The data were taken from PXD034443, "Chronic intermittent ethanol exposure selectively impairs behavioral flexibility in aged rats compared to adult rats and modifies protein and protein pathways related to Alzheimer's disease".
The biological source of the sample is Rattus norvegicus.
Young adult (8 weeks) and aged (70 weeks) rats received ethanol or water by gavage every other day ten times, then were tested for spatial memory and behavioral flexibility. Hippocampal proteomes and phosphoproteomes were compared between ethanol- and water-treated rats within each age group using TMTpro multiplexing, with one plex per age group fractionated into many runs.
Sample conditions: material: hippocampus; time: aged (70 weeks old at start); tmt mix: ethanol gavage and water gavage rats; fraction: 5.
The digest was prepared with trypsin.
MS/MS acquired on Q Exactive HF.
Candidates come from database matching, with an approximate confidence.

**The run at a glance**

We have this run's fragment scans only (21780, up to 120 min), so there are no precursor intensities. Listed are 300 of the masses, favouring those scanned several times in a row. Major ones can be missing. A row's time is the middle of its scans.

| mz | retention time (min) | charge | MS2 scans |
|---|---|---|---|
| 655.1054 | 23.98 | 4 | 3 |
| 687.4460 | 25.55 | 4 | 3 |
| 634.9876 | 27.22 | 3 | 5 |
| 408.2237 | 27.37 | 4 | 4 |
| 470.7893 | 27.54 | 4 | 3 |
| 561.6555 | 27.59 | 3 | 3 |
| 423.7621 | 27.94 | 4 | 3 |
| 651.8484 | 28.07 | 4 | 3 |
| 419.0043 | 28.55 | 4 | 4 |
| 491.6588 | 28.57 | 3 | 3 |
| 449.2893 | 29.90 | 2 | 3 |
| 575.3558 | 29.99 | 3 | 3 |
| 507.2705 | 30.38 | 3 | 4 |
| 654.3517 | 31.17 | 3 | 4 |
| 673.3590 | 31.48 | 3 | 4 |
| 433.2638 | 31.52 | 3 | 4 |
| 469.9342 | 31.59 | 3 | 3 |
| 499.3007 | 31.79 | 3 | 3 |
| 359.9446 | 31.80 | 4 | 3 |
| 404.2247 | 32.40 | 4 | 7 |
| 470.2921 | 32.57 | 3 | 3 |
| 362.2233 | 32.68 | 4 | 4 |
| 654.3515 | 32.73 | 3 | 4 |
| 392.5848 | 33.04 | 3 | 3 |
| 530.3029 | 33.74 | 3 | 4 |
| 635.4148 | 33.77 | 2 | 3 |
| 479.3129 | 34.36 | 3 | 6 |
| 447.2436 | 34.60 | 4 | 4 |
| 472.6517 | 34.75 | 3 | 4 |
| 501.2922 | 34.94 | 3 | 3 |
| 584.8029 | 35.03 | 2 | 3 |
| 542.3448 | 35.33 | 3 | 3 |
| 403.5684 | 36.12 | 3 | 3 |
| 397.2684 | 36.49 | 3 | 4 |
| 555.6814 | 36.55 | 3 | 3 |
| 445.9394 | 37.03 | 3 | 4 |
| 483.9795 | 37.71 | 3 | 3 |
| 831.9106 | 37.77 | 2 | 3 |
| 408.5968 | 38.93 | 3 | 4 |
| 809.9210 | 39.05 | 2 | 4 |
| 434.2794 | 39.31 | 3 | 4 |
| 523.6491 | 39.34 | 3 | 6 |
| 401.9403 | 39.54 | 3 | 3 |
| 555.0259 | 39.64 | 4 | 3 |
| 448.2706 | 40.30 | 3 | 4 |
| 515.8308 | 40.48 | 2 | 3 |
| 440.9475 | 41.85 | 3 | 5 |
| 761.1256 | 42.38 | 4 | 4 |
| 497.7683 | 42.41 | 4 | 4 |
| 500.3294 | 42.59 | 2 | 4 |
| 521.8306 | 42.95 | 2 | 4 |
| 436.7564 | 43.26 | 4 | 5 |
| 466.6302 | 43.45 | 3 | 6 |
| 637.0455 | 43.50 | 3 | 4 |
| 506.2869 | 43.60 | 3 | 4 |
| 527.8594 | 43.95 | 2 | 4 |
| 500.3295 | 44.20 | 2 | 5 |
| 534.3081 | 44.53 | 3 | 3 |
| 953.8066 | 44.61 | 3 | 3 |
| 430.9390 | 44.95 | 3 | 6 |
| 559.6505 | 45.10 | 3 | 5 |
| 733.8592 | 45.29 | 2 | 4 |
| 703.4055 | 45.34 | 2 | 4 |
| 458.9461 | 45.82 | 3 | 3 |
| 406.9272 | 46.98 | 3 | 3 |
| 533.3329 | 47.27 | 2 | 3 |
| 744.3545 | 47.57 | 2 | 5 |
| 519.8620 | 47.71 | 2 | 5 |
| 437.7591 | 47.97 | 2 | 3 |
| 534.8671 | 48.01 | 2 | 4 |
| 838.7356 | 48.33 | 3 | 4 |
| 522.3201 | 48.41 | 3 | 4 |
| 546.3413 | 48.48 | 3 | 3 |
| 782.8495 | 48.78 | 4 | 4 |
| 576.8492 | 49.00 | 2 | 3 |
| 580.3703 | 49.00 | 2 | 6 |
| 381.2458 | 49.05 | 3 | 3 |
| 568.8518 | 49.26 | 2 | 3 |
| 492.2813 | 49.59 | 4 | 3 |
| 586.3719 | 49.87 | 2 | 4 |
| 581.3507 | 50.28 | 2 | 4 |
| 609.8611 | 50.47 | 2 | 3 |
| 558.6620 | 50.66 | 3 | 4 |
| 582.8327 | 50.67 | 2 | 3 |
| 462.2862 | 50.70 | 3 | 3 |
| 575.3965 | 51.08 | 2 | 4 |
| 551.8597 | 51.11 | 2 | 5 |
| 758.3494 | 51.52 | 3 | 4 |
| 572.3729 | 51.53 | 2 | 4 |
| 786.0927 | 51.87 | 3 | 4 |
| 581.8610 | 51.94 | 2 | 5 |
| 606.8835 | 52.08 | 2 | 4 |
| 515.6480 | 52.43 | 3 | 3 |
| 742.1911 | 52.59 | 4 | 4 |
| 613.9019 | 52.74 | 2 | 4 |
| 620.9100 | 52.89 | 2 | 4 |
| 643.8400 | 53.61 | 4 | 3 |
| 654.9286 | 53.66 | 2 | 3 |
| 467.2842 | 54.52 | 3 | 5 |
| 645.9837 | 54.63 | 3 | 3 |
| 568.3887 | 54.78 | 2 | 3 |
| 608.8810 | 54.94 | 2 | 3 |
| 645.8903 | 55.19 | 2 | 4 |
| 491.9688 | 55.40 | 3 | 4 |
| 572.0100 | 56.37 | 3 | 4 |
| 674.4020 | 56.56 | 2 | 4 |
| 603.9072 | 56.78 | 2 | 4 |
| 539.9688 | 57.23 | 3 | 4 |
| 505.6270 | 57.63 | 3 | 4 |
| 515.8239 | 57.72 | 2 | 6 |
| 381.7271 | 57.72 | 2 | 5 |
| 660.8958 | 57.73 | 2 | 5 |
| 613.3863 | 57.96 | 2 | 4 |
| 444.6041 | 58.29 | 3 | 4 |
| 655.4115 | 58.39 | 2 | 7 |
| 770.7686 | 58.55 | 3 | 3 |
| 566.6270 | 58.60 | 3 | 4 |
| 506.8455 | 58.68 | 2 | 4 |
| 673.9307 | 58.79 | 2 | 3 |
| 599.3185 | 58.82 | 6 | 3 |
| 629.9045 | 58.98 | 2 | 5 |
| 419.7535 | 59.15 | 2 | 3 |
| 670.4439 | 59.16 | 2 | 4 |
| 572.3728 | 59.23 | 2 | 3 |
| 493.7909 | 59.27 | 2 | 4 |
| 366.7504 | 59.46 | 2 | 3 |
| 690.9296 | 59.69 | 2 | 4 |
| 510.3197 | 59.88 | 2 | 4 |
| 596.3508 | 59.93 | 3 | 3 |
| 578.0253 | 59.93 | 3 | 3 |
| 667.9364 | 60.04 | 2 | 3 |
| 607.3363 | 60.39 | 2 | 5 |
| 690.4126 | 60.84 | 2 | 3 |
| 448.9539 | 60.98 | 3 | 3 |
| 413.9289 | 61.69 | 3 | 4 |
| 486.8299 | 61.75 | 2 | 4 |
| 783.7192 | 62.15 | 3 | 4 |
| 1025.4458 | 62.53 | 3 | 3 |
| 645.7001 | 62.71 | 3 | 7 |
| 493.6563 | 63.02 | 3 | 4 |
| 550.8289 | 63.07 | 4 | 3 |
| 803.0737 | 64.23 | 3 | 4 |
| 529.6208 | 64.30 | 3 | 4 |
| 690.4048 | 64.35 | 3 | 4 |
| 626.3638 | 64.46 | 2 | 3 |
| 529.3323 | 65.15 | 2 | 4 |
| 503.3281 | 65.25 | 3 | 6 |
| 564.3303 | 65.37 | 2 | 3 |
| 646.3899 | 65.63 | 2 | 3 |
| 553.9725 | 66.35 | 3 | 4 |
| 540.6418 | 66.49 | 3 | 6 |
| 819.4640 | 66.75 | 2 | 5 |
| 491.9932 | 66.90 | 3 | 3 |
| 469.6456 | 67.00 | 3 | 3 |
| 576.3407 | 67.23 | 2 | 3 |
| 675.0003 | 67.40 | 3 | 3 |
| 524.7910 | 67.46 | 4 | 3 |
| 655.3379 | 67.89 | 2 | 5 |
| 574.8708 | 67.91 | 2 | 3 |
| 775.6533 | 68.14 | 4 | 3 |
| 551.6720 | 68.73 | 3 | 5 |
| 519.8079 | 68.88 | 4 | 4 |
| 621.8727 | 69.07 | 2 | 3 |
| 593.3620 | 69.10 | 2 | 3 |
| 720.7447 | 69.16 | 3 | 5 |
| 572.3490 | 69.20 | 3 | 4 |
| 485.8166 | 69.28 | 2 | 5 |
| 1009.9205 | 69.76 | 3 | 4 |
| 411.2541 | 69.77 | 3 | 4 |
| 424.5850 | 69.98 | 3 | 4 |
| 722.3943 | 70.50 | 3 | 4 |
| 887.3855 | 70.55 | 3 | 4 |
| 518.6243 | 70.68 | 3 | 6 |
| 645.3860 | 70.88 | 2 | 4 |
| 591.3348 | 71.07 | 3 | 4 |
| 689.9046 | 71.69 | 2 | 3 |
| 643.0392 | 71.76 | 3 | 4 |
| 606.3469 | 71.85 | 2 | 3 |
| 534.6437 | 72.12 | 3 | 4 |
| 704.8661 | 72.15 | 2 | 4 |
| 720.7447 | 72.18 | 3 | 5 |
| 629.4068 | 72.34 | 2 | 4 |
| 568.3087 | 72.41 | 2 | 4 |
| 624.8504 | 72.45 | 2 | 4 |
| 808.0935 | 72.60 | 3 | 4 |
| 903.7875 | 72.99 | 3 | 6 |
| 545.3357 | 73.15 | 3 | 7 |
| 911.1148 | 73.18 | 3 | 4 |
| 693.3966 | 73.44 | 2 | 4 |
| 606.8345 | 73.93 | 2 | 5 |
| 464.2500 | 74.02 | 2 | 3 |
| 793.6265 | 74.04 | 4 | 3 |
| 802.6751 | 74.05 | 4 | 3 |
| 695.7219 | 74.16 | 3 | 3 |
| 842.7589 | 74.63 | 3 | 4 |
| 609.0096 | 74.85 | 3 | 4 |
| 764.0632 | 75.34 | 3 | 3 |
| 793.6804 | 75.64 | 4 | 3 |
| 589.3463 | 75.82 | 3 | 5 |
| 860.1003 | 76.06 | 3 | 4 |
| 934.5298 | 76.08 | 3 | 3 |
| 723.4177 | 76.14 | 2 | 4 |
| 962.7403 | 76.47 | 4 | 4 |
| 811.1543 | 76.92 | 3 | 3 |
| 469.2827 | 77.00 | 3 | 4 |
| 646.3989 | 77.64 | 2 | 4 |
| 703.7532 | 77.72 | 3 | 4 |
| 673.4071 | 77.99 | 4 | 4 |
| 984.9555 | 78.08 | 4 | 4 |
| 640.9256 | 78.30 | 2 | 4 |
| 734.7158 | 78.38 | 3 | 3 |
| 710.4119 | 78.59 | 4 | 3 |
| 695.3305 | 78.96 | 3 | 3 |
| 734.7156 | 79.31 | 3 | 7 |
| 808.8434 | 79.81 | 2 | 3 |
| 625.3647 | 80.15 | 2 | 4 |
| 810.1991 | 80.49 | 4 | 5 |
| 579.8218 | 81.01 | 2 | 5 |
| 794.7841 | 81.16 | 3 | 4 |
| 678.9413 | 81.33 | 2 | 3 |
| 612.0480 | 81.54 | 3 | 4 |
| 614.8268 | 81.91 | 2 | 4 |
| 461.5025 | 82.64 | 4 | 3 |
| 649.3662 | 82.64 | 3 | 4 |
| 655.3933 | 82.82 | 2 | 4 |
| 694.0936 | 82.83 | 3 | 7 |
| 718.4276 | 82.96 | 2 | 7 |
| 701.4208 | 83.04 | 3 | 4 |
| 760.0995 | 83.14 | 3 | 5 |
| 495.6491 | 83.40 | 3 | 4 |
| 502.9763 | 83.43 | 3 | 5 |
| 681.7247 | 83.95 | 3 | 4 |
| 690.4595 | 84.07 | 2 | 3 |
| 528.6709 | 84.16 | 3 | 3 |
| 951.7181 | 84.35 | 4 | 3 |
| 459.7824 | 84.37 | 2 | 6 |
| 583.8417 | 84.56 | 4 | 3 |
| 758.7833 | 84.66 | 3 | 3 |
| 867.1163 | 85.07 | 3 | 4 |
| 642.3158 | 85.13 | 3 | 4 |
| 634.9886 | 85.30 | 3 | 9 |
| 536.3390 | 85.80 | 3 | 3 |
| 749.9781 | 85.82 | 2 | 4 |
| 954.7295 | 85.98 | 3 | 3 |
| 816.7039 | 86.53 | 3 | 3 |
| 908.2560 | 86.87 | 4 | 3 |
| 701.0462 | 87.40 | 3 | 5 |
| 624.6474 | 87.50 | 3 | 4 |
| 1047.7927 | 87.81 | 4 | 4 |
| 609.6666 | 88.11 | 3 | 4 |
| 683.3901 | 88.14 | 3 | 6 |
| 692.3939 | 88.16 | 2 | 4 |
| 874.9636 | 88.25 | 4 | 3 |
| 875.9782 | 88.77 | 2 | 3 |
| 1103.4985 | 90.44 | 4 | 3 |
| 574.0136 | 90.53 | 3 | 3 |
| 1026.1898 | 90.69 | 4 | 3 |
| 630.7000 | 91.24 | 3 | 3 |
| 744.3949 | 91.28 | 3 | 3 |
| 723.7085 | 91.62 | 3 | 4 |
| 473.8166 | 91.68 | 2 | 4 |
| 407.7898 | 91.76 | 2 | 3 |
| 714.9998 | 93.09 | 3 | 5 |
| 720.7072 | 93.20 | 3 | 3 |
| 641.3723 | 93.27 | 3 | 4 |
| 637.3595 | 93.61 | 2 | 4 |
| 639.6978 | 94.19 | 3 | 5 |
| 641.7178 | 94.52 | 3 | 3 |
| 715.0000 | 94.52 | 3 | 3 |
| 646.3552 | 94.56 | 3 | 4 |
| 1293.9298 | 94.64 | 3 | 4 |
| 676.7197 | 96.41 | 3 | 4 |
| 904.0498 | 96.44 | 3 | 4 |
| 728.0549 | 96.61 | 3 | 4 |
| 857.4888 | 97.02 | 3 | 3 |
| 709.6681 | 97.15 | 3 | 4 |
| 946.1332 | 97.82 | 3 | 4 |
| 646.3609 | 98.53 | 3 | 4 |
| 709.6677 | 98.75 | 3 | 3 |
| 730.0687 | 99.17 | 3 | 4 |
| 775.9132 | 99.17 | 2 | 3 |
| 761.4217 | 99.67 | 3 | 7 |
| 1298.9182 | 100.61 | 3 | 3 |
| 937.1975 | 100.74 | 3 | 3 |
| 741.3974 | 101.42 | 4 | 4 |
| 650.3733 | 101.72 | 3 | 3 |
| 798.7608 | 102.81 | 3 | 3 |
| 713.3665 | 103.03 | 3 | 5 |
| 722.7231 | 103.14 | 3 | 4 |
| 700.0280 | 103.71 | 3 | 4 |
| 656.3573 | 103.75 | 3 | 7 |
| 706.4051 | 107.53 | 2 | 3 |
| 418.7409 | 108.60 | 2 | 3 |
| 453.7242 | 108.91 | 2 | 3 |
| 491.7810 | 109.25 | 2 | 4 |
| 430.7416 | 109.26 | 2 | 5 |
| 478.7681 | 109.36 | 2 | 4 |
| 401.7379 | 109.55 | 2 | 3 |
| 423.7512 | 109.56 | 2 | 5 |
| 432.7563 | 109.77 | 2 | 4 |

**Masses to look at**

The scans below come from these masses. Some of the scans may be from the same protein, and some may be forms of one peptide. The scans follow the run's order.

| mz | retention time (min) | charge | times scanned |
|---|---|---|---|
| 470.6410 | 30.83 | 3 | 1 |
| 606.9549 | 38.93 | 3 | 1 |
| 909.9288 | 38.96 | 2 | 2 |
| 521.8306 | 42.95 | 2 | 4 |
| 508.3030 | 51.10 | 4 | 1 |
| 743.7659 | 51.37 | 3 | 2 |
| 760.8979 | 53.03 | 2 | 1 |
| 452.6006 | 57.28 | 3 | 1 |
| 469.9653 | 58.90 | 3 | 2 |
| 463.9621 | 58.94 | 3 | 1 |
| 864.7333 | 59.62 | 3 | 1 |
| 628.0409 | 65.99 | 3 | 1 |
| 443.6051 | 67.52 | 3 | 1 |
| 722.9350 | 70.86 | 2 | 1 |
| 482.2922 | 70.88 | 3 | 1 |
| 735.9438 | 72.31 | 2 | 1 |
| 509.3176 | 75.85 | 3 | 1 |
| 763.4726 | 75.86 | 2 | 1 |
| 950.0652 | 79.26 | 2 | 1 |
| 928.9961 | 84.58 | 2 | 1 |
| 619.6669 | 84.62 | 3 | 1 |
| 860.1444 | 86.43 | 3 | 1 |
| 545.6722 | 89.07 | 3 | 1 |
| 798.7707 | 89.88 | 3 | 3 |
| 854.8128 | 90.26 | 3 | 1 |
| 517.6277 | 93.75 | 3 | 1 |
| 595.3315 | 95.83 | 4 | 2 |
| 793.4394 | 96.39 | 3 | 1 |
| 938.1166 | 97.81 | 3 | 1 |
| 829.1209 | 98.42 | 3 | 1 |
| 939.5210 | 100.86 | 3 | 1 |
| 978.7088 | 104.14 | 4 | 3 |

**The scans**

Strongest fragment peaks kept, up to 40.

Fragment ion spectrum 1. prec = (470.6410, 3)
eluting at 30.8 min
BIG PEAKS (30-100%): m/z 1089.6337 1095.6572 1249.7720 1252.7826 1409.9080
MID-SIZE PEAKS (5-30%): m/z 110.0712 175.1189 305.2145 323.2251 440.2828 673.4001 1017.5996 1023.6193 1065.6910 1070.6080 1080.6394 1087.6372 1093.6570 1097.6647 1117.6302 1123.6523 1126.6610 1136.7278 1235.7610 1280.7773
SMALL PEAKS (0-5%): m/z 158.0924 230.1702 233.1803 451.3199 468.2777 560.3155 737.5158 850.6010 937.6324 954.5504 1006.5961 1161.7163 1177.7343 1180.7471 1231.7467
Peak annotations:
ion	m/z
y1	175.12
y5	560.32
y6	673.40
b1	737.52
b2	850.60
b3	937.63
b4	1065.69
b5	1136.73
y1-NH3	158.09
precursor	1409.91
tag ion	305.21
Candidates, best first: {"[+304.2071]-K[+304.2071]ISQAVR": "fairly high, 90%"}
Source protein: Trinucleotide repeat containing adaptor 6B (Tnrc6b, A0A0G2K6R0)

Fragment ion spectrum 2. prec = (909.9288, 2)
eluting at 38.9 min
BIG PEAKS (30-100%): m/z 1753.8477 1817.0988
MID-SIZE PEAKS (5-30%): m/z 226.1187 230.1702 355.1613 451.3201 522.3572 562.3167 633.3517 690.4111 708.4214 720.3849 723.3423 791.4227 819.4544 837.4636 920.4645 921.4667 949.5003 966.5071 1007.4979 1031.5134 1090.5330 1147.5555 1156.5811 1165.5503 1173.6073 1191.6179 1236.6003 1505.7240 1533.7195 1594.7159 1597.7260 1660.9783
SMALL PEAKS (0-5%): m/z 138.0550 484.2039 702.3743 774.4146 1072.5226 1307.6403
Peak annotations:
ion	m/z
y6	723.34
y10	1165.55
y10-H2O	1147.56
Candidates, best first: {"[+304.2071]-M[+15.9949]SDEVVDSNPYSR": "low, 60%"}
Source protein: Ubiquitin-like modifier-activating enzyme 5 (Uba5, Q5M7A4), if the peptide is right

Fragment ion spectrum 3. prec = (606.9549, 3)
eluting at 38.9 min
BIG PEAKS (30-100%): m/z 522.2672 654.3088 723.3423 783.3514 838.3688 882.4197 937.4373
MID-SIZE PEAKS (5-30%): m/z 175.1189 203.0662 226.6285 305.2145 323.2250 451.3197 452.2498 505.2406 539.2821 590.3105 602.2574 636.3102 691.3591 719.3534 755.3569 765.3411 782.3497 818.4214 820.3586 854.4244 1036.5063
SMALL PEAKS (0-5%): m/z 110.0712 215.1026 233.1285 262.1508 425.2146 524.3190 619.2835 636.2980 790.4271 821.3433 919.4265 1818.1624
Peak annotations:
ion	m/z
y1	175.12
y2	262.15
y3	425.21
y4	522.27
y5	636.31
y6	723.34
y7	838.37
y8	937.44
y9	1036.51
b1	452.25
b2	539.28
b3	654.31
b4	783.35
b5	882.42
y4-NH3	505.24
y5-NH3	619.28
y7-H2O	820.36
y7-NH3	821.34
y8-H2O	919.43
b3-CH4SO	590.31
b3-H2O	636.30
b4-CH4SO	719.35
b4-H2O	765.34
b5-CH4SO	818.42
a4	755.36
a5	854.42
int SD	203.07
int VD	215.10
tag ion	305.21
Candidates, best first: {"[+304.2071]-M[+15.9949]SDEVVDSNPYSR": "high, 99%"}
Source protein: Ubiquitin-like modifier-activating enzyme 5 (Uba5, Q5M7A4)

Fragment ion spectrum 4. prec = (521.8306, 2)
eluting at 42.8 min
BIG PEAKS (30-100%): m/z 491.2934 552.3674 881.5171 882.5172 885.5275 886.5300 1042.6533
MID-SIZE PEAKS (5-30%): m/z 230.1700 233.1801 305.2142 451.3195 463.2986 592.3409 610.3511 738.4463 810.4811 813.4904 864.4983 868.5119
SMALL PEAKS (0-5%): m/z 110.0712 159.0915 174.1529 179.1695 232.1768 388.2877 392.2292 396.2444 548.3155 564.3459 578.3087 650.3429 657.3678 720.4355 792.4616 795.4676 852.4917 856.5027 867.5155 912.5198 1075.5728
Peak annotations: none made
Candidates, best first: unassigned

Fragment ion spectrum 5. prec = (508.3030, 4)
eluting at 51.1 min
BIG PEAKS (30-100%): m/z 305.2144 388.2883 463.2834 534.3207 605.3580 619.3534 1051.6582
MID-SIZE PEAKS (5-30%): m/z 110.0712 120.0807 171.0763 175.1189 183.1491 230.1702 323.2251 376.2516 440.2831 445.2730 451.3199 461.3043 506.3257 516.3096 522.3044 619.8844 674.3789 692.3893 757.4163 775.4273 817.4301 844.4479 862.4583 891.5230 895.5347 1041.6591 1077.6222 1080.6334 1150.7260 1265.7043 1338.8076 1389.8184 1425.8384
Peak annotations:
ion	m/z
y1	175.12
y4	522.30
y5	619.35
y6	1051.66
y7	1150.73
y9	1338.81
y10	1425.84
b1	376.25
b2	463.28
b3	534.32
b4	605.36
b5	692.39
b2-H2O	445.27
b3-H2O	516.31
b5-H2O	674.38
b6-H2O	775.43
b7-H2O	862.46
a3	506.33
Imm-F	120.08
tag ion	305.21
Candidates, best first: {"[+304.2071]-ASAASTSVK[+304.2071]PIFSR": "high, 99%"}
Source protein: NADH dehydrogenase [ubiquinone] 1 alpha subcomplex subunit 6 (Ndufa6, D4A3V2)

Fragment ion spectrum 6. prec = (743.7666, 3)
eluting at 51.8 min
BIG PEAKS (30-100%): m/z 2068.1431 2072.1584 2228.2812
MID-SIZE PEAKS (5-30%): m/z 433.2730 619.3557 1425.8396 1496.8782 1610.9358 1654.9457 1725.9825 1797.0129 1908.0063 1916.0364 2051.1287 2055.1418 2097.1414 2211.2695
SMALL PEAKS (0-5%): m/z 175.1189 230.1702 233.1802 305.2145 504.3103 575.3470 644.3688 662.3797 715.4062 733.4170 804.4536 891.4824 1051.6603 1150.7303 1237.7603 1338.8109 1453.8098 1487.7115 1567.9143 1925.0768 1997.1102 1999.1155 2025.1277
Relative to scan 5, this peptide measures about 199.10 Da heavier. Recurring here: that scan's y1, y5, y6, y7, y9 and y10. Shifted by that mass: scan 5's b1 to 575.35 (b3 here), b2 to 662.38 (b4 here), b3 to 733.42 (b5 here), b4 to 804.45 (b6 here), b5 to 891.48 (b7 here).
Peak annotations:
ion	m/z
y1	175.12
y5	619.36
y6	1051.66
y7	1150.73
y8	1237.76
y9	1338.81
y10	1425.84
y11	1496.88
y12	1567.91
y13	1654.95
y14	1725.98
y15	1797.01
b1	433.27
b2	504.31
b3	575.35
b4	662.38
b5	733.42
b6	804.45
b7	891.48
b11	1610.94
b4-H2O	644.37
b5-H2O	715.41
tag ion	305.21
Candidates, best first: {"[+304.2071]-QAASAASTSVK[+304.2071]PIFSR": "high, 99%"}
Source protein: NADH dehydrogenase [ubiquinone] 1 alpha subcomplex subunit 6 (Ndufa6, D4A3V2)

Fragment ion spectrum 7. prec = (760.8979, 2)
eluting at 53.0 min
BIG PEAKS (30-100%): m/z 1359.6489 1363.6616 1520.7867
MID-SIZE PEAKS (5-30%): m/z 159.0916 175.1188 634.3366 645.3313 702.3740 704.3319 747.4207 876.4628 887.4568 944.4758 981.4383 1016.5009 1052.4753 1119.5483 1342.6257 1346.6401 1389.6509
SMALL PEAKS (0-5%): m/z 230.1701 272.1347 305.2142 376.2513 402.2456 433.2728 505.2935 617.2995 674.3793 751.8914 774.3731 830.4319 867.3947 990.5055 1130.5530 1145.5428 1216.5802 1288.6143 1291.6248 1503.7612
Peak annotations:
ion	m/z
y1	175.12
y3	402.25
y5	645.33
y6	774.37
y7	887.46
y8	1016.50
y9	1145.54
b1	376.25
b2	505.29
b3	634.34
b4	747.42
b5	876.46
b6	990.51
b7	1119.55
y2-NH3	272.13
precursor-H2O++	751.89
precursor	1520.79
tag ion	305.21
Candidates, best first: {"[+304.2071]-AEELENELNR": "high, 99%"}
Source protein: Coiled coil domain containing 88A (Ccdc88a, A0ABK0LW68)

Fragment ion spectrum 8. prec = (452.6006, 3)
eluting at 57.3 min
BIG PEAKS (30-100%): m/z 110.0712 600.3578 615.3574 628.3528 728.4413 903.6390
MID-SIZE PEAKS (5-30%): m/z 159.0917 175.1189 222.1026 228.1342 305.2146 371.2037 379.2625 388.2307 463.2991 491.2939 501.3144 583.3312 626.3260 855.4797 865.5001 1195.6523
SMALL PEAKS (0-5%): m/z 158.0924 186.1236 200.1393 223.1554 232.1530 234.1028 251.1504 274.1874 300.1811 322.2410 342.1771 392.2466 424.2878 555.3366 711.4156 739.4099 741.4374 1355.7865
Peak annotations:
ion	m/z
y1	175.12
y2	274.19
y3	388.23
y4	501.31
y5	615.36
y6	728.44
y7	865.50
b1	491.29
b2	628.35
b3	741.44
b4	855.48
y1-NH3	158.09
y3-NH3	371.20
y6-NH3	711.42
a1	463.30
a2	600.36
precursor	1355.79
int LN-CO	200.14
int HL-CO	223.16
int LN	228.13
int HL	251.15
int NLN	342.18
Imm-H	110.07
Imm-W	159.09
tag ion	305.21
Candidates, best first: {"[+304.2071]-WHLNLNVR": "high, 99%"}
Source protein: RAB GTPase activating protein 1 (Rabgap1, D3ZX42)

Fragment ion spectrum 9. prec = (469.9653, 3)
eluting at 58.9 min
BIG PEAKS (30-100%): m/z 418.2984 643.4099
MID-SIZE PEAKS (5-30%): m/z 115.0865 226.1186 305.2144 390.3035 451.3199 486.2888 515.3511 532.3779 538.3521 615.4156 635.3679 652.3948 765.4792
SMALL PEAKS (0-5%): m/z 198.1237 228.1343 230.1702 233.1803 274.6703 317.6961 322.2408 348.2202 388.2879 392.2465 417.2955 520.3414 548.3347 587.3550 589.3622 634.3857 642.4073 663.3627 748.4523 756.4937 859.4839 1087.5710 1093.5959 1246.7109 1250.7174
Peak annotations:
ion	m/z
y1	451.32
y2	538.35
y3	652.39
y4	765.48
b1	418.30
b2	515.35
b3	643.41
b4	756.49
y2-H2O	520.34
y3-H2O	634.39
y3-NH3	635.37
y3-H2O++	317.70
y4-NH3	748.45
a1	390.30
a3	615.42
int PQ-CO	198.12
int PQ	226.12
int LN	228.13
tag ion	305.21
Candidates, best first: {"[+304.2071]-LPQLNSK[+304.2071]": "high, 99%"}
Source protein: Phytanoyl-CoA hydroxylase-interacting protein-like (Phyhipl, Q6AYN4)

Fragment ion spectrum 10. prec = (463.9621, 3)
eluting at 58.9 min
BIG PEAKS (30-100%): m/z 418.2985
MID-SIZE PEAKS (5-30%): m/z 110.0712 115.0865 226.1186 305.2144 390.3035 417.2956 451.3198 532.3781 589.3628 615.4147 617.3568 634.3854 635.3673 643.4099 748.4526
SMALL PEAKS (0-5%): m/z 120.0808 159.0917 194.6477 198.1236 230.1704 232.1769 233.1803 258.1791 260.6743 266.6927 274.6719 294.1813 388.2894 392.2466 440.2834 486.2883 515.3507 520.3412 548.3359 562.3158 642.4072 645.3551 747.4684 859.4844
Relative to scan 9, the neutral mass is about 18.01 Da lighter. Recurring here: that scan's b1, b2, b3 and y1. Moved by the same mass: that scan's y2 to 520.34, y3 to 634.39, y4 to 747.47.
Peak annotations:
ion	m/z
y1	451.32
y2	520.34
y2++	260.67
y3	634.39
y4	747.47
b1	418.30
b2	515.35
b3	643.41
y3-NH3	617.36
a1	390.30
a3	615.41
int PQ-CO	198.12
int PQ	226.12
tag ion	305.21
Candidates, best first: {"[+304.2071]-LPQLNS[-18.0106]K[+304.2071]": "fairly high, 90%"}
Source protein: Phytanoyl-CoA hydroxylase-interacting protein-like (Phyhipl, Q6AYN4)

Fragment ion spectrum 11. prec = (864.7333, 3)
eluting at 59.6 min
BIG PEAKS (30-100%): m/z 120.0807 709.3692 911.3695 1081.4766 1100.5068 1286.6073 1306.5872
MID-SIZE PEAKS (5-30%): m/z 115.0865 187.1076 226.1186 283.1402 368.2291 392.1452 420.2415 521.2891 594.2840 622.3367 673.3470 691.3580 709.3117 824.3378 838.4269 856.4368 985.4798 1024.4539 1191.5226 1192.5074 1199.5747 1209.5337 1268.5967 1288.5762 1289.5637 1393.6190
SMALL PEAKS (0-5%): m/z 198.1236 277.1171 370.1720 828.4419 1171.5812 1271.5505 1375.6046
Peak annotations:
ion	m/z
y6	594.28
y7	709.31
y8	824.34
y9	911.37
y10	1024.45
y11	1081.48
y12	1209.53
y13	1306.59
y14	1393.62
b1	420.24
b2	521.29
b3	622.34
b4	709.37
b5	856.44
b6	985.48
b7	1100.51
b8	1199.57
b9	1286.61
y12-H2O	1191.52
y12-NH3	1192.51
y13-H2O	1288.58
y13-NH3	1289.56
y14-H2O	1375.60
b4-H2O	691.36
b5-H2O	838.43
b9-H2O	1268.60
a5	828.44
a8	1171.58
int VS	187.11
int PQ-CO	198.12
int PQ	226.12
int FE	277.12
int PQG	283.14
int SPQG	370.17
int FED	392.15
Imm-F	120.08
Candidates, best first: {"[+304.2071]-DTTSFEDVSPQGISDDSSTGSR": "high, 99%"}
Source protein: Coiled coil domain containing 88A (Ccdc88a, A0ABK0LW68)

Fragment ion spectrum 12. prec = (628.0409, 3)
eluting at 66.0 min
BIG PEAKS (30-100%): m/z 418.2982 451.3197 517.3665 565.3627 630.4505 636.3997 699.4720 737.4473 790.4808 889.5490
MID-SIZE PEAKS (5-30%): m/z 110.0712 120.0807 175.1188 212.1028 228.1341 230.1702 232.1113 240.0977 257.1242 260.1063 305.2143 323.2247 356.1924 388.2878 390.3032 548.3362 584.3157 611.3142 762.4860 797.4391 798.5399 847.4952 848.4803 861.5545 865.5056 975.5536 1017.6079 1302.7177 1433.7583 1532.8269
Peak annotations:
ion	m/z
y1	451.32
y2	565.36
y3	636.40
y4	737.45
y5	865.51
b1	418.30
b2	517.37
b3	630.45
b4	790.48
b5	889.55
b6	1017.61
y2-NH3	548.34
y5-H2O	847.50
y5-NH3	848.48
y6-H2O	975.55
a1	390.30
a4	762.49
a5	861.55
int VQ	228.13
int C[+57.0215]V-CO	232.11
int QQ	257.12
int C[+57.0215]V	260.11
int VQQ	356.19
tag ion	305.21
Candidates, best first: {"[+304.2071]-IVIC[+57.0215]VQQTANK[+304.2071]": "high, 99%"}
Source protein: RAB GTPase activating protein 1 (Rabgap1, D3ZX42)

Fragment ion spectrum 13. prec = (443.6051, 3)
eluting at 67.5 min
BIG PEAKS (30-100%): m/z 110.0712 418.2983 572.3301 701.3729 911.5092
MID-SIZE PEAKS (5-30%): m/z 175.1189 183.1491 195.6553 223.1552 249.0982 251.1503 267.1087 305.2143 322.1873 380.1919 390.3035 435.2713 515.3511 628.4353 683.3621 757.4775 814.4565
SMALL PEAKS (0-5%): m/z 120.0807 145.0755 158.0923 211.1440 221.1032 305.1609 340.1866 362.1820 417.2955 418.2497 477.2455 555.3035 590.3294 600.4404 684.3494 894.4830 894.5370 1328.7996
Peak annotations:
ion	m/z
y1	175.12
y2	322.19
y3	435.27
y4	572.33
y5	701.37
y6	814.46
y7	911.51
b1	418.30
b2	515.35
b3	628.44
b4	757.48
b5	894.54
y1-NH3	158.09
y2-NH3	305.16
y4-NH3	555.30
y5-H2O	683.36
y5-NH3	684.35
y7-NH3	894.48
a1	390.30
a3	600.44
precursor	1328.80
int PL-CO	183.15
int PL	211.14
int HI-CO	223.16
int EH-H2O	249.10
int HI	251.15
int EH	267.11
int PLE	340.19
int LEH-H2O	362.18
int LEH	380.19
int PLEH	477.25
int PLEHI	590.33
Imm-H	110.07
Imm-F	120.08
tag ion	305.21
Candidates, best first: {"[+304.2071]-IPLEHIFR": "high, 99%"}
Source protein: Raftlin lipid raft linker 1 (Rftn1, A0ABK0M184)

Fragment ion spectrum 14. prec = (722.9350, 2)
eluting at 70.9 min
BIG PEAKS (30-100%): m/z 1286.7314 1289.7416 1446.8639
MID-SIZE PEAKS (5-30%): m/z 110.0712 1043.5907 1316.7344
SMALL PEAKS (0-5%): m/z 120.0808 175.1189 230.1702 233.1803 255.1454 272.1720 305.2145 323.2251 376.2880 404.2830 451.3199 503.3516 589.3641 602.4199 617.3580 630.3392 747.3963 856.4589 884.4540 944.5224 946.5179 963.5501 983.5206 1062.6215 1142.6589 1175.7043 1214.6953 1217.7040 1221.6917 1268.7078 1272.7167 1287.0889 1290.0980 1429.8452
Peak annotations:
ion	m/z
y1	175.12
y2	272.17
b1	404.28
b2	503.35
b3	602.42
y2-NH3	255.15
b6-NH3	944.52
b7-NH3	1043.59
a1	376.29
tag ion	305.21
Candidates, best first: {"[+304.2071]-VVVMNNVLPR": "fairly high, 90%"}
Source protein: Phosphatidylinositol 4-phosphate 5-kinase type-1 gamma (Pip5k1c, Q5I6B8)

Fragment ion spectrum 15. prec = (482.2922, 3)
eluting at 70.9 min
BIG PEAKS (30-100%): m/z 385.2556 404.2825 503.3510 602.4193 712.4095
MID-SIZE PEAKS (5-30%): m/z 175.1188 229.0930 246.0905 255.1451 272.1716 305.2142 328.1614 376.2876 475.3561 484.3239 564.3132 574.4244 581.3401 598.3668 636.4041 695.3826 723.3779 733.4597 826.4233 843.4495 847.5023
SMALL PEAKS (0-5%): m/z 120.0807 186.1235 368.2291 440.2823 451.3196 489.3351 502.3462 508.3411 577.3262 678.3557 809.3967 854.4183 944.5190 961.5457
The same neutral mass as scan 14, in a different charge state and at about the same time. Recurring here: that scan's b1, b2, b3, y1 and y2.
Peak annotations:
ion	m/z
y1	175.12
y2	272.17
y3	385.26
y4	484.32
y5	598.37
y6	712.41
y7	843.45
b1	404.28
b2	503.35
b3	602.42
b4	733.46
b5	847.50
b6	961.55
y2-NH3	255.15
y3-NH3	368.23
y5-NH3	581.34
y6-NH3	695.38
y7-NH3	826.42
b6-NH3	944.52
a1	376.29
a2	475.36
a3	574.42
int NN	229.09
int MN	246.09
int NNV	328.16
tag ion	305.21
Candidates, best first: {"[+304.2071]-VVVMNNVLPR": "high, 99%"}
Source protein: Phosphatidylinositol 4-phosphate 5-kinase type-1 gamma (Pip5k1c, Q5I6B8)

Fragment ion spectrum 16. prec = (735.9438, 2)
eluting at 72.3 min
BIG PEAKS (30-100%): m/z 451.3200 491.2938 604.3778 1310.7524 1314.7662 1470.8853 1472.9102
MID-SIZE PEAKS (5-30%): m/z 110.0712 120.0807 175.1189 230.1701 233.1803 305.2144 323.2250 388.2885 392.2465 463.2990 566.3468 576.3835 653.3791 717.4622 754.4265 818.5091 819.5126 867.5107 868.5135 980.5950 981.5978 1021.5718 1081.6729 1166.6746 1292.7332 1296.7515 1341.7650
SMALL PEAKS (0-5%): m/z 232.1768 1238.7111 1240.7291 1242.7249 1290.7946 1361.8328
Peak annotations:
ion	m/z
y1	451.32
y2	566.35
y3	653.38
y4	754.43
y5	867.51
y6	980.60
b1	491.29
b2	604.38
b3	717.46
b4	818.51
a1	463.30
a2	576.38
precursor	1470.89
tag ion	305.21
Candidates, best first: {"[+304.2071]-WILTSDK[+304.2071]": "high, 99%"}
Source protein: Complex I intermediate-associated protein 30, mitochondrial (Ndufaf1, A6HPG9)

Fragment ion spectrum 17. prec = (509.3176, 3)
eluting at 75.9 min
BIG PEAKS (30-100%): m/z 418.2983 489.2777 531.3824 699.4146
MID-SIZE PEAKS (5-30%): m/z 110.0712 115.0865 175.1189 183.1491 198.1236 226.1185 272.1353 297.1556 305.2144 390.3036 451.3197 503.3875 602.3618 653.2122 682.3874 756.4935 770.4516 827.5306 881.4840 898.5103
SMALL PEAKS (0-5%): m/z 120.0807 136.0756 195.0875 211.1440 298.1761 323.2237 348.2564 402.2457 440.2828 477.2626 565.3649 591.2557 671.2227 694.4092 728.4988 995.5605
Peak annotations:
ion	m/z
y1	175.12
y3	402.25
y4	489.28
y5	602.36
y6	699.41
y7	770.45
y8	898.51
y9	995.56
b1	418.30
b2	531.38
b4	756.49
b5	827.53
y2-NH3	272.14
y6-NH3	682.39
y8-NH3	881.48
a1	390.30
a2	503.39
a4	728.50
int IP-CO	183.15
int PQ-CO	198.12
int IP	211.14
int PQ	226.12
int PQA	297.16
int PIS	298.18
tag ion	305.21
Candidates, best first: {"[+304.2071]-LIPQAPISINR": "high, 99%"}
Source protein: 5-taurinomethyluridine-[tRNA] synthase subunit MTO1, mitochondrial (Mto1, A6I1J8)

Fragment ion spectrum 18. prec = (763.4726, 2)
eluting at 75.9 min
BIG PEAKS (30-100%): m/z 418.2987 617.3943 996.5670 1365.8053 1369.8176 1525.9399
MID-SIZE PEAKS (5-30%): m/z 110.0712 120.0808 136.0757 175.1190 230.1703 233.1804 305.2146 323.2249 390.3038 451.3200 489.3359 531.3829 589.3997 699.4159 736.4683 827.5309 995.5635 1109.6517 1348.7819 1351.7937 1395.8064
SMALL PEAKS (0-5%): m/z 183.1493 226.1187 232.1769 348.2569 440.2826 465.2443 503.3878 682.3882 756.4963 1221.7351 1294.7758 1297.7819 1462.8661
The same neutral mass as scan 17, in a different charge state and at about the same time. The peaks in common include that scan's b1, b2, b4, b5, y1, y6 and y9.
Peak annotations:
ion	m/z
y1	175.12
y6	699.42
y9	995.56
b1	418.30
b2	531.38
b4	756.50
b5	827.53
y6-NH3	682.39
a1	390.30
a2	503.39
precursor	1525.94
tag ion	305.21
Candidates, best first: {"[+304.2071]-LIPQAPISINR": "high, 99%"}
Source protein: 5-taurinomethyluridine-[tRNA] synthase subunit MTO1, mitochondrial (Mto1, A6I1J8)

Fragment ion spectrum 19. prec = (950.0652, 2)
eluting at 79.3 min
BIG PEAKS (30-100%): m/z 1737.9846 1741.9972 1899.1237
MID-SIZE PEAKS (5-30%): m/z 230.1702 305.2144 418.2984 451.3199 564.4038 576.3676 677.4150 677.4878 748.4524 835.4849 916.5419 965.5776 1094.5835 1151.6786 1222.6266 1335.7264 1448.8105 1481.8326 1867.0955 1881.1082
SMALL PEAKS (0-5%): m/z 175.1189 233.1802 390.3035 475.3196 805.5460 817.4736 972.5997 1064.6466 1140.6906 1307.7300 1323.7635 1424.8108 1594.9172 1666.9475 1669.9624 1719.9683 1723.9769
Peak annotations:
ion	m/z
y1	451.32
y2	564.40
y3	677.49
y4	805.55
y5	965.58
y6	1064.65
y7	1151.68
y9	1323.76
y10	1424.81
y11	1481.83
b1	418.30
b2	475.32
b3	576.37
b4	677.42
b5	748.45
b6	835.48
b8	1094.58
b10	1335.73
b11	1448.81
b6-H2O	817.47
b7-H2O	916.54
a1	390.30
a10	1307.73
precursor	1899.12
tag ion	305.21
Candidates, best first: {"[+304.2071]-LGTTASVC[+57.0215]QLLK[+304.2071]": "high, 99%"}
Source protein: EMAP like 2 (Eml2, A0A8L2QPN8)

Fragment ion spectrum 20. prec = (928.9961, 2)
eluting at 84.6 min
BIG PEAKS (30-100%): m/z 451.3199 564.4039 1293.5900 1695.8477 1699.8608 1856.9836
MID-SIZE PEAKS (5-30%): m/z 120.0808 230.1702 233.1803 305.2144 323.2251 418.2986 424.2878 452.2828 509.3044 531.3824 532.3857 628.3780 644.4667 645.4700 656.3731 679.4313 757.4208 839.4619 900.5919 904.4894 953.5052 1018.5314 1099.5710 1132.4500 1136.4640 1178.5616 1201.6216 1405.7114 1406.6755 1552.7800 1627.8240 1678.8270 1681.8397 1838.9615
Peak annotations:
ion	m/z
y1	451.32
y2	564.40
y3	679.43
y4	839.46
y5	953.51
y7	1201.62
y9	1405.71
b1	452.28
b2	509.30
b3	656.37
b4	757.42
b5	904.49
b6	1018.53
b7	1178.56
b8	1293.59
b9	1406.68
a1	424.29
a3	628.38
precursor	1856.98
Imm-F	120.08
tag ion	305.21
Candidates, best first: {"[+304.2071]-FGFTFNC[+57.0215]DIK[+304.2071]": "high, 99%"}
Source protein: RNA 3'-terminal phosphate cyclase (Rtca, A0A8I6AF49)

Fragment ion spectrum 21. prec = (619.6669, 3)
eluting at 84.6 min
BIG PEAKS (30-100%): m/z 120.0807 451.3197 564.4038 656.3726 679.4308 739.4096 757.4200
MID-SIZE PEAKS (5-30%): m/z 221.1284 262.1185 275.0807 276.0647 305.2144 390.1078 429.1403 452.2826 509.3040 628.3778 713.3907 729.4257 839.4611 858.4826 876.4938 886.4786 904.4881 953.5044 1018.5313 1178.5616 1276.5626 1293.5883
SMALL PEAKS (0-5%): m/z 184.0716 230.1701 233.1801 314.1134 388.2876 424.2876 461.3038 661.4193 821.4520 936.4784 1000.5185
The same neutral mass as scan 20, in a different charge state and at about the same time. Shared peaks include scan 20's b6, b7, b8, y1, y2, y3, y4 and y5.
Peak annotations:
ion	m/z
y1	451.32
y2	564.40
y3	679.43
y4	839.46
y5	953.50
b1	452.28
b2	509.30
b3	656.37
b4	757.42
b5	904.49
b6	1018.53
b7	1178.56
b8	1293.59
y3-H2O	661.42
y4-H2O	821.45
y5-NH3	936.48
b4-H2O	739.41
b5-H2O	886.48
b6-H2O	1000.52
b8-NH3	1276.56
a1	424.29
a3	628.38
a4	729.43
a5	876.49
int FN	262.12
int NC[+57.0215]	275.08
int C[+57.0215]D	276.06
int NC[+57.0215]D	390.11
Imm-F	120.08
tag ion	305.21
Candidates, best first: {"[+304.2071]-FGFTFNC[+57.0215]DIK[+304.2071]": "high, 99%"}
Source protein: RNA 3'-terminal phosphate cyclase (Rtca, A0A8I6AF49)

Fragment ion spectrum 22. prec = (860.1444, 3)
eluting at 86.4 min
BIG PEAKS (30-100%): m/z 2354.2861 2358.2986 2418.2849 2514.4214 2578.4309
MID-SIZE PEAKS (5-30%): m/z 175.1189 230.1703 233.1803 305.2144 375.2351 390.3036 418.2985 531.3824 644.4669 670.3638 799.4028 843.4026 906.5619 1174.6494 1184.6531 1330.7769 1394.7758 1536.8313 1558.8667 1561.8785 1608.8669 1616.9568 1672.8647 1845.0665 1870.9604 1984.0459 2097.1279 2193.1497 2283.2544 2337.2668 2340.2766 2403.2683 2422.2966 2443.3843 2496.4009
Peak annotations:
ion	m/z
y1	175.12
y9	1394.78
y11	1672.86
b1	418.30
b2	531.38
b3	644.47
b5	906.56
b7	1184.65
b8	1616.96
b10	1845.07
y6-CH4SO	670.36
y7-CH4SO	799.40
y9-CH4SO	1330.78
y11-CH4SO	1608.87
y13-CH4SO	1870.96
y14-CH4SO	1984.05
y15-CH4SO	2097.13
a1	390.30
precursor	2578.43
tag ion	305.21
Candidates, best first: {"[+304.2071]-LLLFDYDK[+304.2071]VELANM[+15.9949]NR": "high, 99%"}
Source protein: Ubiquitin-like modifier-activating enzyme 5 (Uba5, Q5M7A4)

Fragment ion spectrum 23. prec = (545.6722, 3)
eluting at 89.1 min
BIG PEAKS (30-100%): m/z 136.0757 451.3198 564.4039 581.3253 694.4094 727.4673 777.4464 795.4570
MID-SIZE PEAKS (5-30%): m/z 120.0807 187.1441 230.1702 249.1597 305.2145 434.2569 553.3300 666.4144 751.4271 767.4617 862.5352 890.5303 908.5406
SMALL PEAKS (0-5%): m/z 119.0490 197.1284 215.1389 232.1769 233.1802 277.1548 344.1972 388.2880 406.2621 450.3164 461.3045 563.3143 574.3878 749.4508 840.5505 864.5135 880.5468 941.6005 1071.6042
Peak annotations:
ion	m/z
y1	451.32
y2	564.40
y3	727.47
y4	840.55
y5	941.60
b1	434.26
b2	581.33
b3	694.41
b4	795.46
b5	908.54
b6	1071.60
b2-H2O	563.31
b4-H2O	777.45
b5-H2O	890.53
a1	406.26
a2	553.33
a3	666.41
a4	767.46
a5	880.55
int LT-CO	187.14
int LT-H2O	197.13
int LT	215.14
int IY-CO	249.16
int IY	277.15
Imm-F	120.08
Imm-Y	136.08
tag ion	305.21
Candidates, best first: {"[+304.2071]-EFLTIYIK[+304.2071]": "high, 99%"}
Source protein: Exocyst complex component 4 (Exoc4, Q62824)

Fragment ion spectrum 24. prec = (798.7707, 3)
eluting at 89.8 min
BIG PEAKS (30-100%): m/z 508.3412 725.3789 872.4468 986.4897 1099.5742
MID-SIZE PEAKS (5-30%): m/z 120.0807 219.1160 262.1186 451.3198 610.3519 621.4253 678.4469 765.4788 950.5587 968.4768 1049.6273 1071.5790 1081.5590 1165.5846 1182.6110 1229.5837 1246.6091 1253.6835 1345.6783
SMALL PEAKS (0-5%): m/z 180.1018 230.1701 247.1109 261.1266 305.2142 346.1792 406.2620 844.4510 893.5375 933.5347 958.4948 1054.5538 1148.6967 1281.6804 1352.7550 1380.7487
Peak annotations:
ion	m/z
y1	451.32
y2	508.34
y3	621.43
y4	678.45
y5	765.48
y6	893.54
y7	950.56
y8	1049.63
y9	1148.70
b1	406.26
b3	610.35
b4	725.38
b5	872.45
b6	986.49
b7	1099.57
b8	1246.61
b9	1345.68
y7-NH3	933.53
b6-H2O	968.48
b7-H2O	1081.56
b8-CH4SO	1182.61
b8-NH3	1229.58
b9-CH4SO	1281.68
b10-CH4SO	1380.75
a5	844.45
a6	958.49
a7	1071.58
int M[+15.9949]V-CO	219.12
int M[+15.9949]V	247.11
int IM[+15.9949]	261.13
int FN	262.12
int M[+15.9949]VV	346.18
Imm-F	120.08
tag ion	305.21
Candidates, best first: {"[+304.2071]-TGFDFNIM[+15.9949]VVGQSGLGK[+304.2071]": "high, 99%"}
Source protein: Neuronal-specific septin-3 (Septin3, Q9WU34)

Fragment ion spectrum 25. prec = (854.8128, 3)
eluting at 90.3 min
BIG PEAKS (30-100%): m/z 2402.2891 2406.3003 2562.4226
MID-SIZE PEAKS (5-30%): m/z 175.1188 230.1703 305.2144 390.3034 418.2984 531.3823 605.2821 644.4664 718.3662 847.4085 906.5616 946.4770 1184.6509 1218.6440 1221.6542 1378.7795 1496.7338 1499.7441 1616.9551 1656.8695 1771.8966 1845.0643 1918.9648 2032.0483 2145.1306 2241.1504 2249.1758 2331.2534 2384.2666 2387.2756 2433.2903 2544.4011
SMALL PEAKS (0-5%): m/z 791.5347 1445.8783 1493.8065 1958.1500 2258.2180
Against scan 22, the neutral mass is about 15.99 Da lighter. The peaks in common include scan 22's b1, b2, b3, b5, b7, b8, b10 and y1. Shifted by that mass: that scan's y9 to 1378.78, y11 to 1656.87.
Peak annotations:
ion	m/z
y1	175.12
y5	605.28
y6	718.37
y7	847.41
y8	946.48
y9	1378.78
y10	1493.81
y11	1656.87
y12	1771.90
y13	1918.96
y14	2032.05
y15	2145.13
b1	418.30
b2	531.38
b3	644.47
b4	791.53
b5	906.56
b7	1184.65
b8	1616.96
b10	1845.06
b11	1958.15
a1	390.30
precursor	2562.42
tag ion	305.21
Candidates, best first: {"[+304.2071]-LLLFDYDK[+304.2071]VELANMNR": "high, 99%"}
Source protein: Ubiquitin-like modifier-activating enzyme 5 (Uba5, Q5M7A4)

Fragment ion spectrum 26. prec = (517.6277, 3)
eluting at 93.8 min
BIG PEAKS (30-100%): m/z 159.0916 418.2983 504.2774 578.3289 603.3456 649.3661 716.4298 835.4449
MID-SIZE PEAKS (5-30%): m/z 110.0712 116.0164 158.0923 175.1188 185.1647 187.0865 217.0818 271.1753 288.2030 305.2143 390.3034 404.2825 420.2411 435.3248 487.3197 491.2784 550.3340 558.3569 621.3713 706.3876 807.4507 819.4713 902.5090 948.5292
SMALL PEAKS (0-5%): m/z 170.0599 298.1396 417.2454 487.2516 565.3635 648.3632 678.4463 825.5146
Peak annotations:
ion	m/z
y1	175.12
y2	288.20
y3	417.25
y4	504.28
y5	603.35
y6	716.43
y7	902.51
b1	418.30
b2	578.33
b3	649.37
b4	835.44
b5	948.53
y1-NH3	158.09
y2-NH3	271.18
y4-NH3	487.25
a1	390.30
a2	550.33
a3	621.37
a4	807.45
int SE	217.08
Imm-W	159.09
tag ion	305.21
Candidates, best first: {"[+304.2071]-LC[+57.0215]AWLVSELR": "high, 99%"}
Source protein: Protein FAM98A (Fam98a, Q5FWT1)

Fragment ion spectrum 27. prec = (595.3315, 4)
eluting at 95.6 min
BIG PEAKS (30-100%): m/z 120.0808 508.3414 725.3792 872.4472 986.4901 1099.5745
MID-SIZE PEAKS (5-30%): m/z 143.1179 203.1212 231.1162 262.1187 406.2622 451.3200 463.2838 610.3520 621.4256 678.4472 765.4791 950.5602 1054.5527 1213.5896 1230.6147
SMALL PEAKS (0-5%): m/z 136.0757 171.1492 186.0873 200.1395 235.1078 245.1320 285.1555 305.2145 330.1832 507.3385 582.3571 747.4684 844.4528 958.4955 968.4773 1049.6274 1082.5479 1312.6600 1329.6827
Compared with scan 24, this peptide measures about 15.99 Da lighter. Recurring here: scan 24's b7, y1, y2, y3, y4, y5, y7 and y8. Moved by the same mass: that scan's b8 to 1230.61, b9 to 1329.68.
Peak annotations:
ion	m/z
y1	451.32
y2	508.34
y3	621.43
y4	678.45
y5	765.48
y7	950.56
y8	1049.63
b1	406.26
b2	463.28
b3	610.35
b4	725.38
b5	872.45
b6	986.49
b7	1099.57
b8	1230.61
b9	1329.68
y5-H2O	747.47
b6-H2O	968.48
b7-NH3	1082.55
b8-NH3	1213.59
b9-NH3	1312.66
a3	582.36
a5	844.45
a6	958.50
int GQ	186.09
int MV-CO	203.12
int MV	231.12
int IM	245.13
int FN	262.12
int VGQ	285.16
int MVV	330.18
Imm-F	120.08
tag ion	305.21
Candidates, best first: {"[+304.2071]-TGFDFNIMVVGQSGLGK[+304.2071]": "high, 99%"}
Source protein: Neuronal-specific septin-3 (Septin3, Q9WU34)

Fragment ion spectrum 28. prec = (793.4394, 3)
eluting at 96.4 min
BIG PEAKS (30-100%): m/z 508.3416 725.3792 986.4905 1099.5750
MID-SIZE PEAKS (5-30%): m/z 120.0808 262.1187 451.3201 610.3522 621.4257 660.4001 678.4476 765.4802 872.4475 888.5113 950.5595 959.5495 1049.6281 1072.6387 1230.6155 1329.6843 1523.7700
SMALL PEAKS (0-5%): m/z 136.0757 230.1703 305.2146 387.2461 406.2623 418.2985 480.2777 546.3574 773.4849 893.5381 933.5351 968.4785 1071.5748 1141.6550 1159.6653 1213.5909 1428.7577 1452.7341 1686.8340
The same neutral mass as scan 27, in a different charge state. Shared peaks include scan 27's b9, y1, y2, y3, y4, y5, y7 and y8.
Peak annotations:
ion	m/z
y1	451.32
y2	508.34
y3	621.43
y4	678.45
y5	765.48
y6	893.54
y7	950.56
y8	1049.63
b1	406.26
b3	610.35
b4	725.38
b5	872.45
b6	986.49
b7	1099.58
b8	1230.62
b9	1329.68
b10	1428.76
y7-NH3	933.54
b6-H2O	968.48
b8-NH3	1213.59
a7	1071.57
int FN	262.12
Imm-F	120.08
tag ion	305.21
Candidates, best first: {"[+304.2071]-TGFDFNIMVVGQSGLGK[+304.2071]": "high, 99%"}
Source protein: Neuronal-specific septin-3 (Septin3, Q9WU34)

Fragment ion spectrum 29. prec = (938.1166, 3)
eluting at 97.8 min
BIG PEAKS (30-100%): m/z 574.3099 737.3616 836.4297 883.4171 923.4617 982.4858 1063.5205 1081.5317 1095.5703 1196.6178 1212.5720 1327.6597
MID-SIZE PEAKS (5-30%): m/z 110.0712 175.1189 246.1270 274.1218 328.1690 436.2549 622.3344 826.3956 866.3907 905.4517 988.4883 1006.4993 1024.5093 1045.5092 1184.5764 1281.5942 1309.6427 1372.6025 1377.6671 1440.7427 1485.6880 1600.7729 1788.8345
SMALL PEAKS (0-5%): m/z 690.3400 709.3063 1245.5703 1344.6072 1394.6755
Peak annotations:
ion	m/z
y1	175.12
y4	574.31
y6	826.40
y7	883.42
y8	982.49
y9	1095.57
y10	1196.62
y11	1327.66
y12	1440.74
y13	1600.77
y15	1788.83
b1	436.25
b2	622.33
b3	737.36
b4	836.43
b5	923.46
b6	1024.51
b7	1081.53
b8	1212.57
b9	1372.60
b10	1485.69
y7-NH3	866.39
y11-H2O	1309.64
b5-H2O	905.45
b6-H2O	1006.50
b7-H2O	1063.52
a8	1184.58
a9	1344.61
int C[+57.0215]L-CO	246.13
int C[+57.0215]L	274.12
Imm-H	110.07
Candidates, best first: {"[+304.2071]-MWDVSTGMC[+57.0215]LMTLVGHDNWVR": "high, 99%"}
Source protein: Platelet-activating factor acetylhydrolase IB subunit alpha (Pafah1b1, P63004)

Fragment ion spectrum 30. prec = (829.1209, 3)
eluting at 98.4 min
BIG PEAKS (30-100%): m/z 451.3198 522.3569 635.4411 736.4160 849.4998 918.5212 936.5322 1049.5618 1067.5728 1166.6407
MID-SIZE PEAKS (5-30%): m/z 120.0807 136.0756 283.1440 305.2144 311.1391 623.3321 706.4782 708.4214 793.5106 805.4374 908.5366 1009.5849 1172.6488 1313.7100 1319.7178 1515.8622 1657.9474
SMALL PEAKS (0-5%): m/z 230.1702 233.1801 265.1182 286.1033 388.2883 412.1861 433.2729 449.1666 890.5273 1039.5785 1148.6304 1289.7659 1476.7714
Peak annotations:
ion	m/z
y1	451.32
y2	522.36
y3	635.44
y4	706.48
y5	793.51
y6	908.54
y7	1009.58
y8	1172.65
y9	1319.72
b4	623.33
b5	736.42
b6	849.50
b7	936.53
b8	1067.57
b9	1166.64
b10	1313.71
b11	1476.77
y6-H2O	890.53
b7-H2O	918.52
b8-H2O	1049.56
b9-H2O	1148.63
a5	708.42
a8	1039.58
int YT	265.12
int FY-CO	283.14
int FY	311.14
int FYT	412.19
Imm-F	120.08
Imm-Y	136.08
tag ion	305.21
Candidates, best first: {"[+304.2071]-SSSGILSMVFYTDSAIAK[+304.2071]": "high, 99%"}
Source protein: Neuropilin-1 (Nrp1, Q9QWJ9)

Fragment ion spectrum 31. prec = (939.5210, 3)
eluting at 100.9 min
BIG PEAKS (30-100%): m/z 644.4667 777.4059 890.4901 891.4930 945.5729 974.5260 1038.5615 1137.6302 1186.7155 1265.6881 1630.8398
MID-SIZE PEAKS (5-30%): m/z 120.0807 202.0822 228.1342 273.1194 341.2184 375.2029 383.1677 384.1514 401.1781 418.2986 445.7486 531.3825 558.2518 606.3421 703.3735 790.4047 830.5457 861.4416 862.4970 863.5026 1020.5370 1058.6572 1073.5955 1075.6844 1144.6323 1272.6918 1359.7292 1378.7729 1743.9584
Peak annotations:
ion	m/z
y7	703.37
y8	790.40
y9	861.44
y10	974.53
y11	1073.60
y12	1144.63
y13	1272.69
y14	1359.73
y17	1630.84
b1	418.30
b2	531.38
b3	644.47
b4	830.55
b5	945.57
b6	1058.66
b7	1186.72
b13	1743.96
int PSSSQA	558.25
Candidates, best first: {"[+304.2071]-ILLWDLQPSSSQAVLASSAALEGR": "high, 99%"}
Source protein: EARP and GARP complex-interacting protein 1 (Eipr1, Q5PPK9)

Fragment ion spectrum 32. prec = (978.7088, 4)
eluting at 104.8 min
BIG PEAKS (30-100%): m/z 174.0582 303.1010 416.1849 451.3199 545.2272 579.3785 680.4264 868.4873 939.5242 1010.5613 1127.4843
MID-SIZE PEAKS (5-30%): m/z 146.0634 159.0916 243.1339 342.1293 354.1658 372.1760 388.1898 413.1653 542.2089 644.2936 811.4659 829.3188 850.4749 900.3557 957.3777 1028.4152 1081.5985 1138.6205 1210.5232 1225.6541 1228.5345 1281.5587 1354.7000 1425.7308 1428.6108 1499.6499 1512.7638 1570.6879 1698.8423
Peak annotations:
ion	m/z
y1	451.32
y2	579.38
y3	680.43
y4	811.47
y5	868.49
y6	939.52
y7	1010.56
y8	1081.60
y9	1138.62
y10	1225.65
y11	1354.70
y12	1425.73
y13	1512.76
y14	1698.84
b1	174.06
b2	303.10
b3	416.18
b4	545.23
b5	644.29
y5-H2O	850.47
a1	146.06
a3	388.19
int EL	243.13
int PDE	342.13
int ELE-H2O	354.17
int ELE	372.18
int PDEA	413.17
int PDEAE	542.21
Imm-W	159.09
Candidates, best first: {"[+42.0106]-MELEVPDEAESAEAGAVTAEAAWSAESGAAAGMTQK[+304.2071]": "high, 99%"}
Source protein: Phosphatidylinositol 4-phosphate 5-kinase type-1 gamma (Pip5k1c, Q5I6B8)

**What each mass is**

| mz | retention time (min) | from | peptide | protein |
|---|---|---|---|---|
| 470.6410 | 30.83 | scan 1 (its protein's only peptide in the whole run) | [+304.2071]-K[+304.2071]ISQAVR | Tnrc6b (rests on one peptide) |
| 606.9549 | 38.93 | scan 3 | [+304.2071]-M[+15.9949]SDEVVDSNPYSR | Uba5 |
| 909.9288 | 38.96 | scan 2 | [+304.2071]-M[+15.9949]SDEVVDSNPYSR (uncertain) | Uba5, if the peptide is right |
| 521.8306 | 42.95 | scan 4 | unknown | - |
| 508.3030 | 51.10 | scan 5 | [+304.2071]-ASAASTSVK[+304.2071]PIFSR | Ndufa6 |
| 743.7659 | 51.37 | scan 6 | [+304.2071]-QAASAASTSVK[+304.2071]PIFSR | Ndufa6 |
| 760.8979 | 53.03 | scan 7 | [+304.2071]-AEELENELNR | Ccdc88a |
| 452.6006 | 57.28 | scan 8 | [+304.2071]-WHLNLNVR | Rabgap1 |
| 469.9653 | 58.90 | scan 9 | [+304.2071]-LPQLNSK[+304.2071] | Phyhipl |
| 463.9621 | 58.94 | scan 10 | [+304.2071]-LPQLNS[-18.0106]K[+304.2071] | Phyhipl |
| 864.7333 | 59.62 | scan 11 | [+304.2071]-DTTSFEDVSPQGISDDSSTGSR | Ccdc88a |
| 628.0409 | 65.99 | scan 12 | [+304.2071]-IVIC[+57.0215]VQQTANK[+304.2071] | Rabgap1 |
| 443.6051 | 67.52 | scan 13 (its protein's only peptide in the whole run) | [+304.2071]-IPLEHIFR | Rftn1 (rests on one peptide) |
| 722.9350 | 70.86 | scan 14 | [+304.2071]-VVVMNNVLPR | Pip5k1c |
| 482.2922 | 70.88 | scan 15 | [+304.2071]-VVVMNNVLPR | Pip5k1c |
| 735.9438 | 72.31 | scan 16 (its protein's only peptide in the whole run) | [+304.2071]-WILTSDK[+304.2071] | Ndufaf1 (rests on one peptide) |
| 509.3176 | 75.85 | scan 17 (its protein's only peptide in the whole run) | [+304.2071]-LIPQAPISINR | Mto1 (rests on one peptide) |
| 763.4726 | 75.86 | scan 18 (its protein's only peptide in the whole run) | [+304.2071]-LIPQAPISINR | Mto1 (rests on one peptide) |
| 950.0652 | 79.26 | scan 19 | [+304.2071]-LGTTASVC[+57.0215]QLLK[+304.2071] | Eml2 |
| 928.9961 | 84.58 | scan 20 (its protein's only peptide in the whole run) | [+304.2071]-FGFTFNC[+57.0215]DIK[+304.2071] | Rtca (rests on one peptide) |
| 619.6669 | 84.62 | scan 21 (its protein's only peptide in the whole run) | [+304.2071]-FGFTFNC[+57.0215]DIK[+304.2071] | Rtca (rests on one peptide) |
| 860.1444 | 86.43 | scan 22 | [+304.2071]-LLLFDYDK[+304.2071]VELANM[+15.9949]NR | Uba5 |
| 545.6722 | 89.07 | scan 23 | [+304.2071]-EFLTIYIK[+304.2071] | Exoc4 |
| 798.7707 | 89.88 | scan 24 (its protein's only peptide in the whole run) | [+304.2071]-TGFDFNIM[+15.9949]VVGQSGLGK[+304.2071] | Septin3 (rests on one peptide) |
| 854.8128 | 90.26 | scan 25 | [+304.2071]-LLLFDYDK[+304.2071]VELANMNR | Uba5 |
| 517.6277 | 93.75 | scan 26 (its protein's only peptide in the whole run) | [+304.2071]-LC[+57.0215]AWLVSELR | Fam98a (rests on one peptide) |
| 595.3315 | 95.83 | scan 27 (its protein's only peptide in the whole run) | [+304.2071]-TGFDFNIMVVGQSGLGK[+304.2071] | Septin3 (rests on one peptide) |
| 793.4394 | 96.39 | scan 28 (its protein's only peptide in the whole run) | [+304.2071]-TGFDFNIMVVGQSGLGK[+304.2071] | Septin3 (rests on one peptide) |
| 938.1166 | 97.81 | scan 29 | [+304.2071]-MWDVSTGMC[+57.0215]LMTLVGHDNWVR | Pafah1b1 |
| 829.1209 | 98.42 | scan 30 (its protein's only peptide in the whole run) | [+304.2071]-SSSGILSMVFYTDSAIAK[+304.2071] | Nrp1 (rests on one peptide) |
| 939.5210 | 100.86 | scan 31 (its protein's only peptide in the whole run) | [+304.2071]-ILLWDLQPSSSQAVLASSAALEGR | Eipr1 (rests on one peptide) |
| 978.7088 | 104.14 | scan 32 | [+42.0106]-MELEVPDEAESAEAGAVTAEAAWSAESGAAAGMTQK[+304.2071] | Pip5k1c |

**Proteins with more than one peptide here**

- Scans 3, 22 and 25: 2 peptides of Ubiquitin-like modifier-activating enzyme 5 (Uba5, Q5M7A4). These scans cover residues 41-53 and 98-113 of its 403 residues. Scan 2 may belong here too.
- Scans 5 and 6: 2 peptides of NADH dehydrogenase [ubiquinone] 1 alpha subcomplex subunit 6 (Ndufa6, D4A3V2). These scans cover residues 10-25 of its 130 residues.
- Scans 7 and 11: 2 peptides of Coiled coil domain containing 88A (Ccdc88a, A0ABK0LW68). These scans cover residues 627-636 and 1559-1580 of its 2016 residues.
- Scans 8 and 12: 2 peptides of RAB GTPase activating protein 1 (Rabgap1, D3ZX42). These scans cover residues 325-335 and 544-551 of its 1065 residues.
- Scans 14, 15 and 32: 2 peptides of Phosphatidylinositol 4-phosphate 5-kinase type-1 gamma (Pip5k1c, Q5I6B8). These scans cover residues 1-36 and 235-244 of its 688 residues.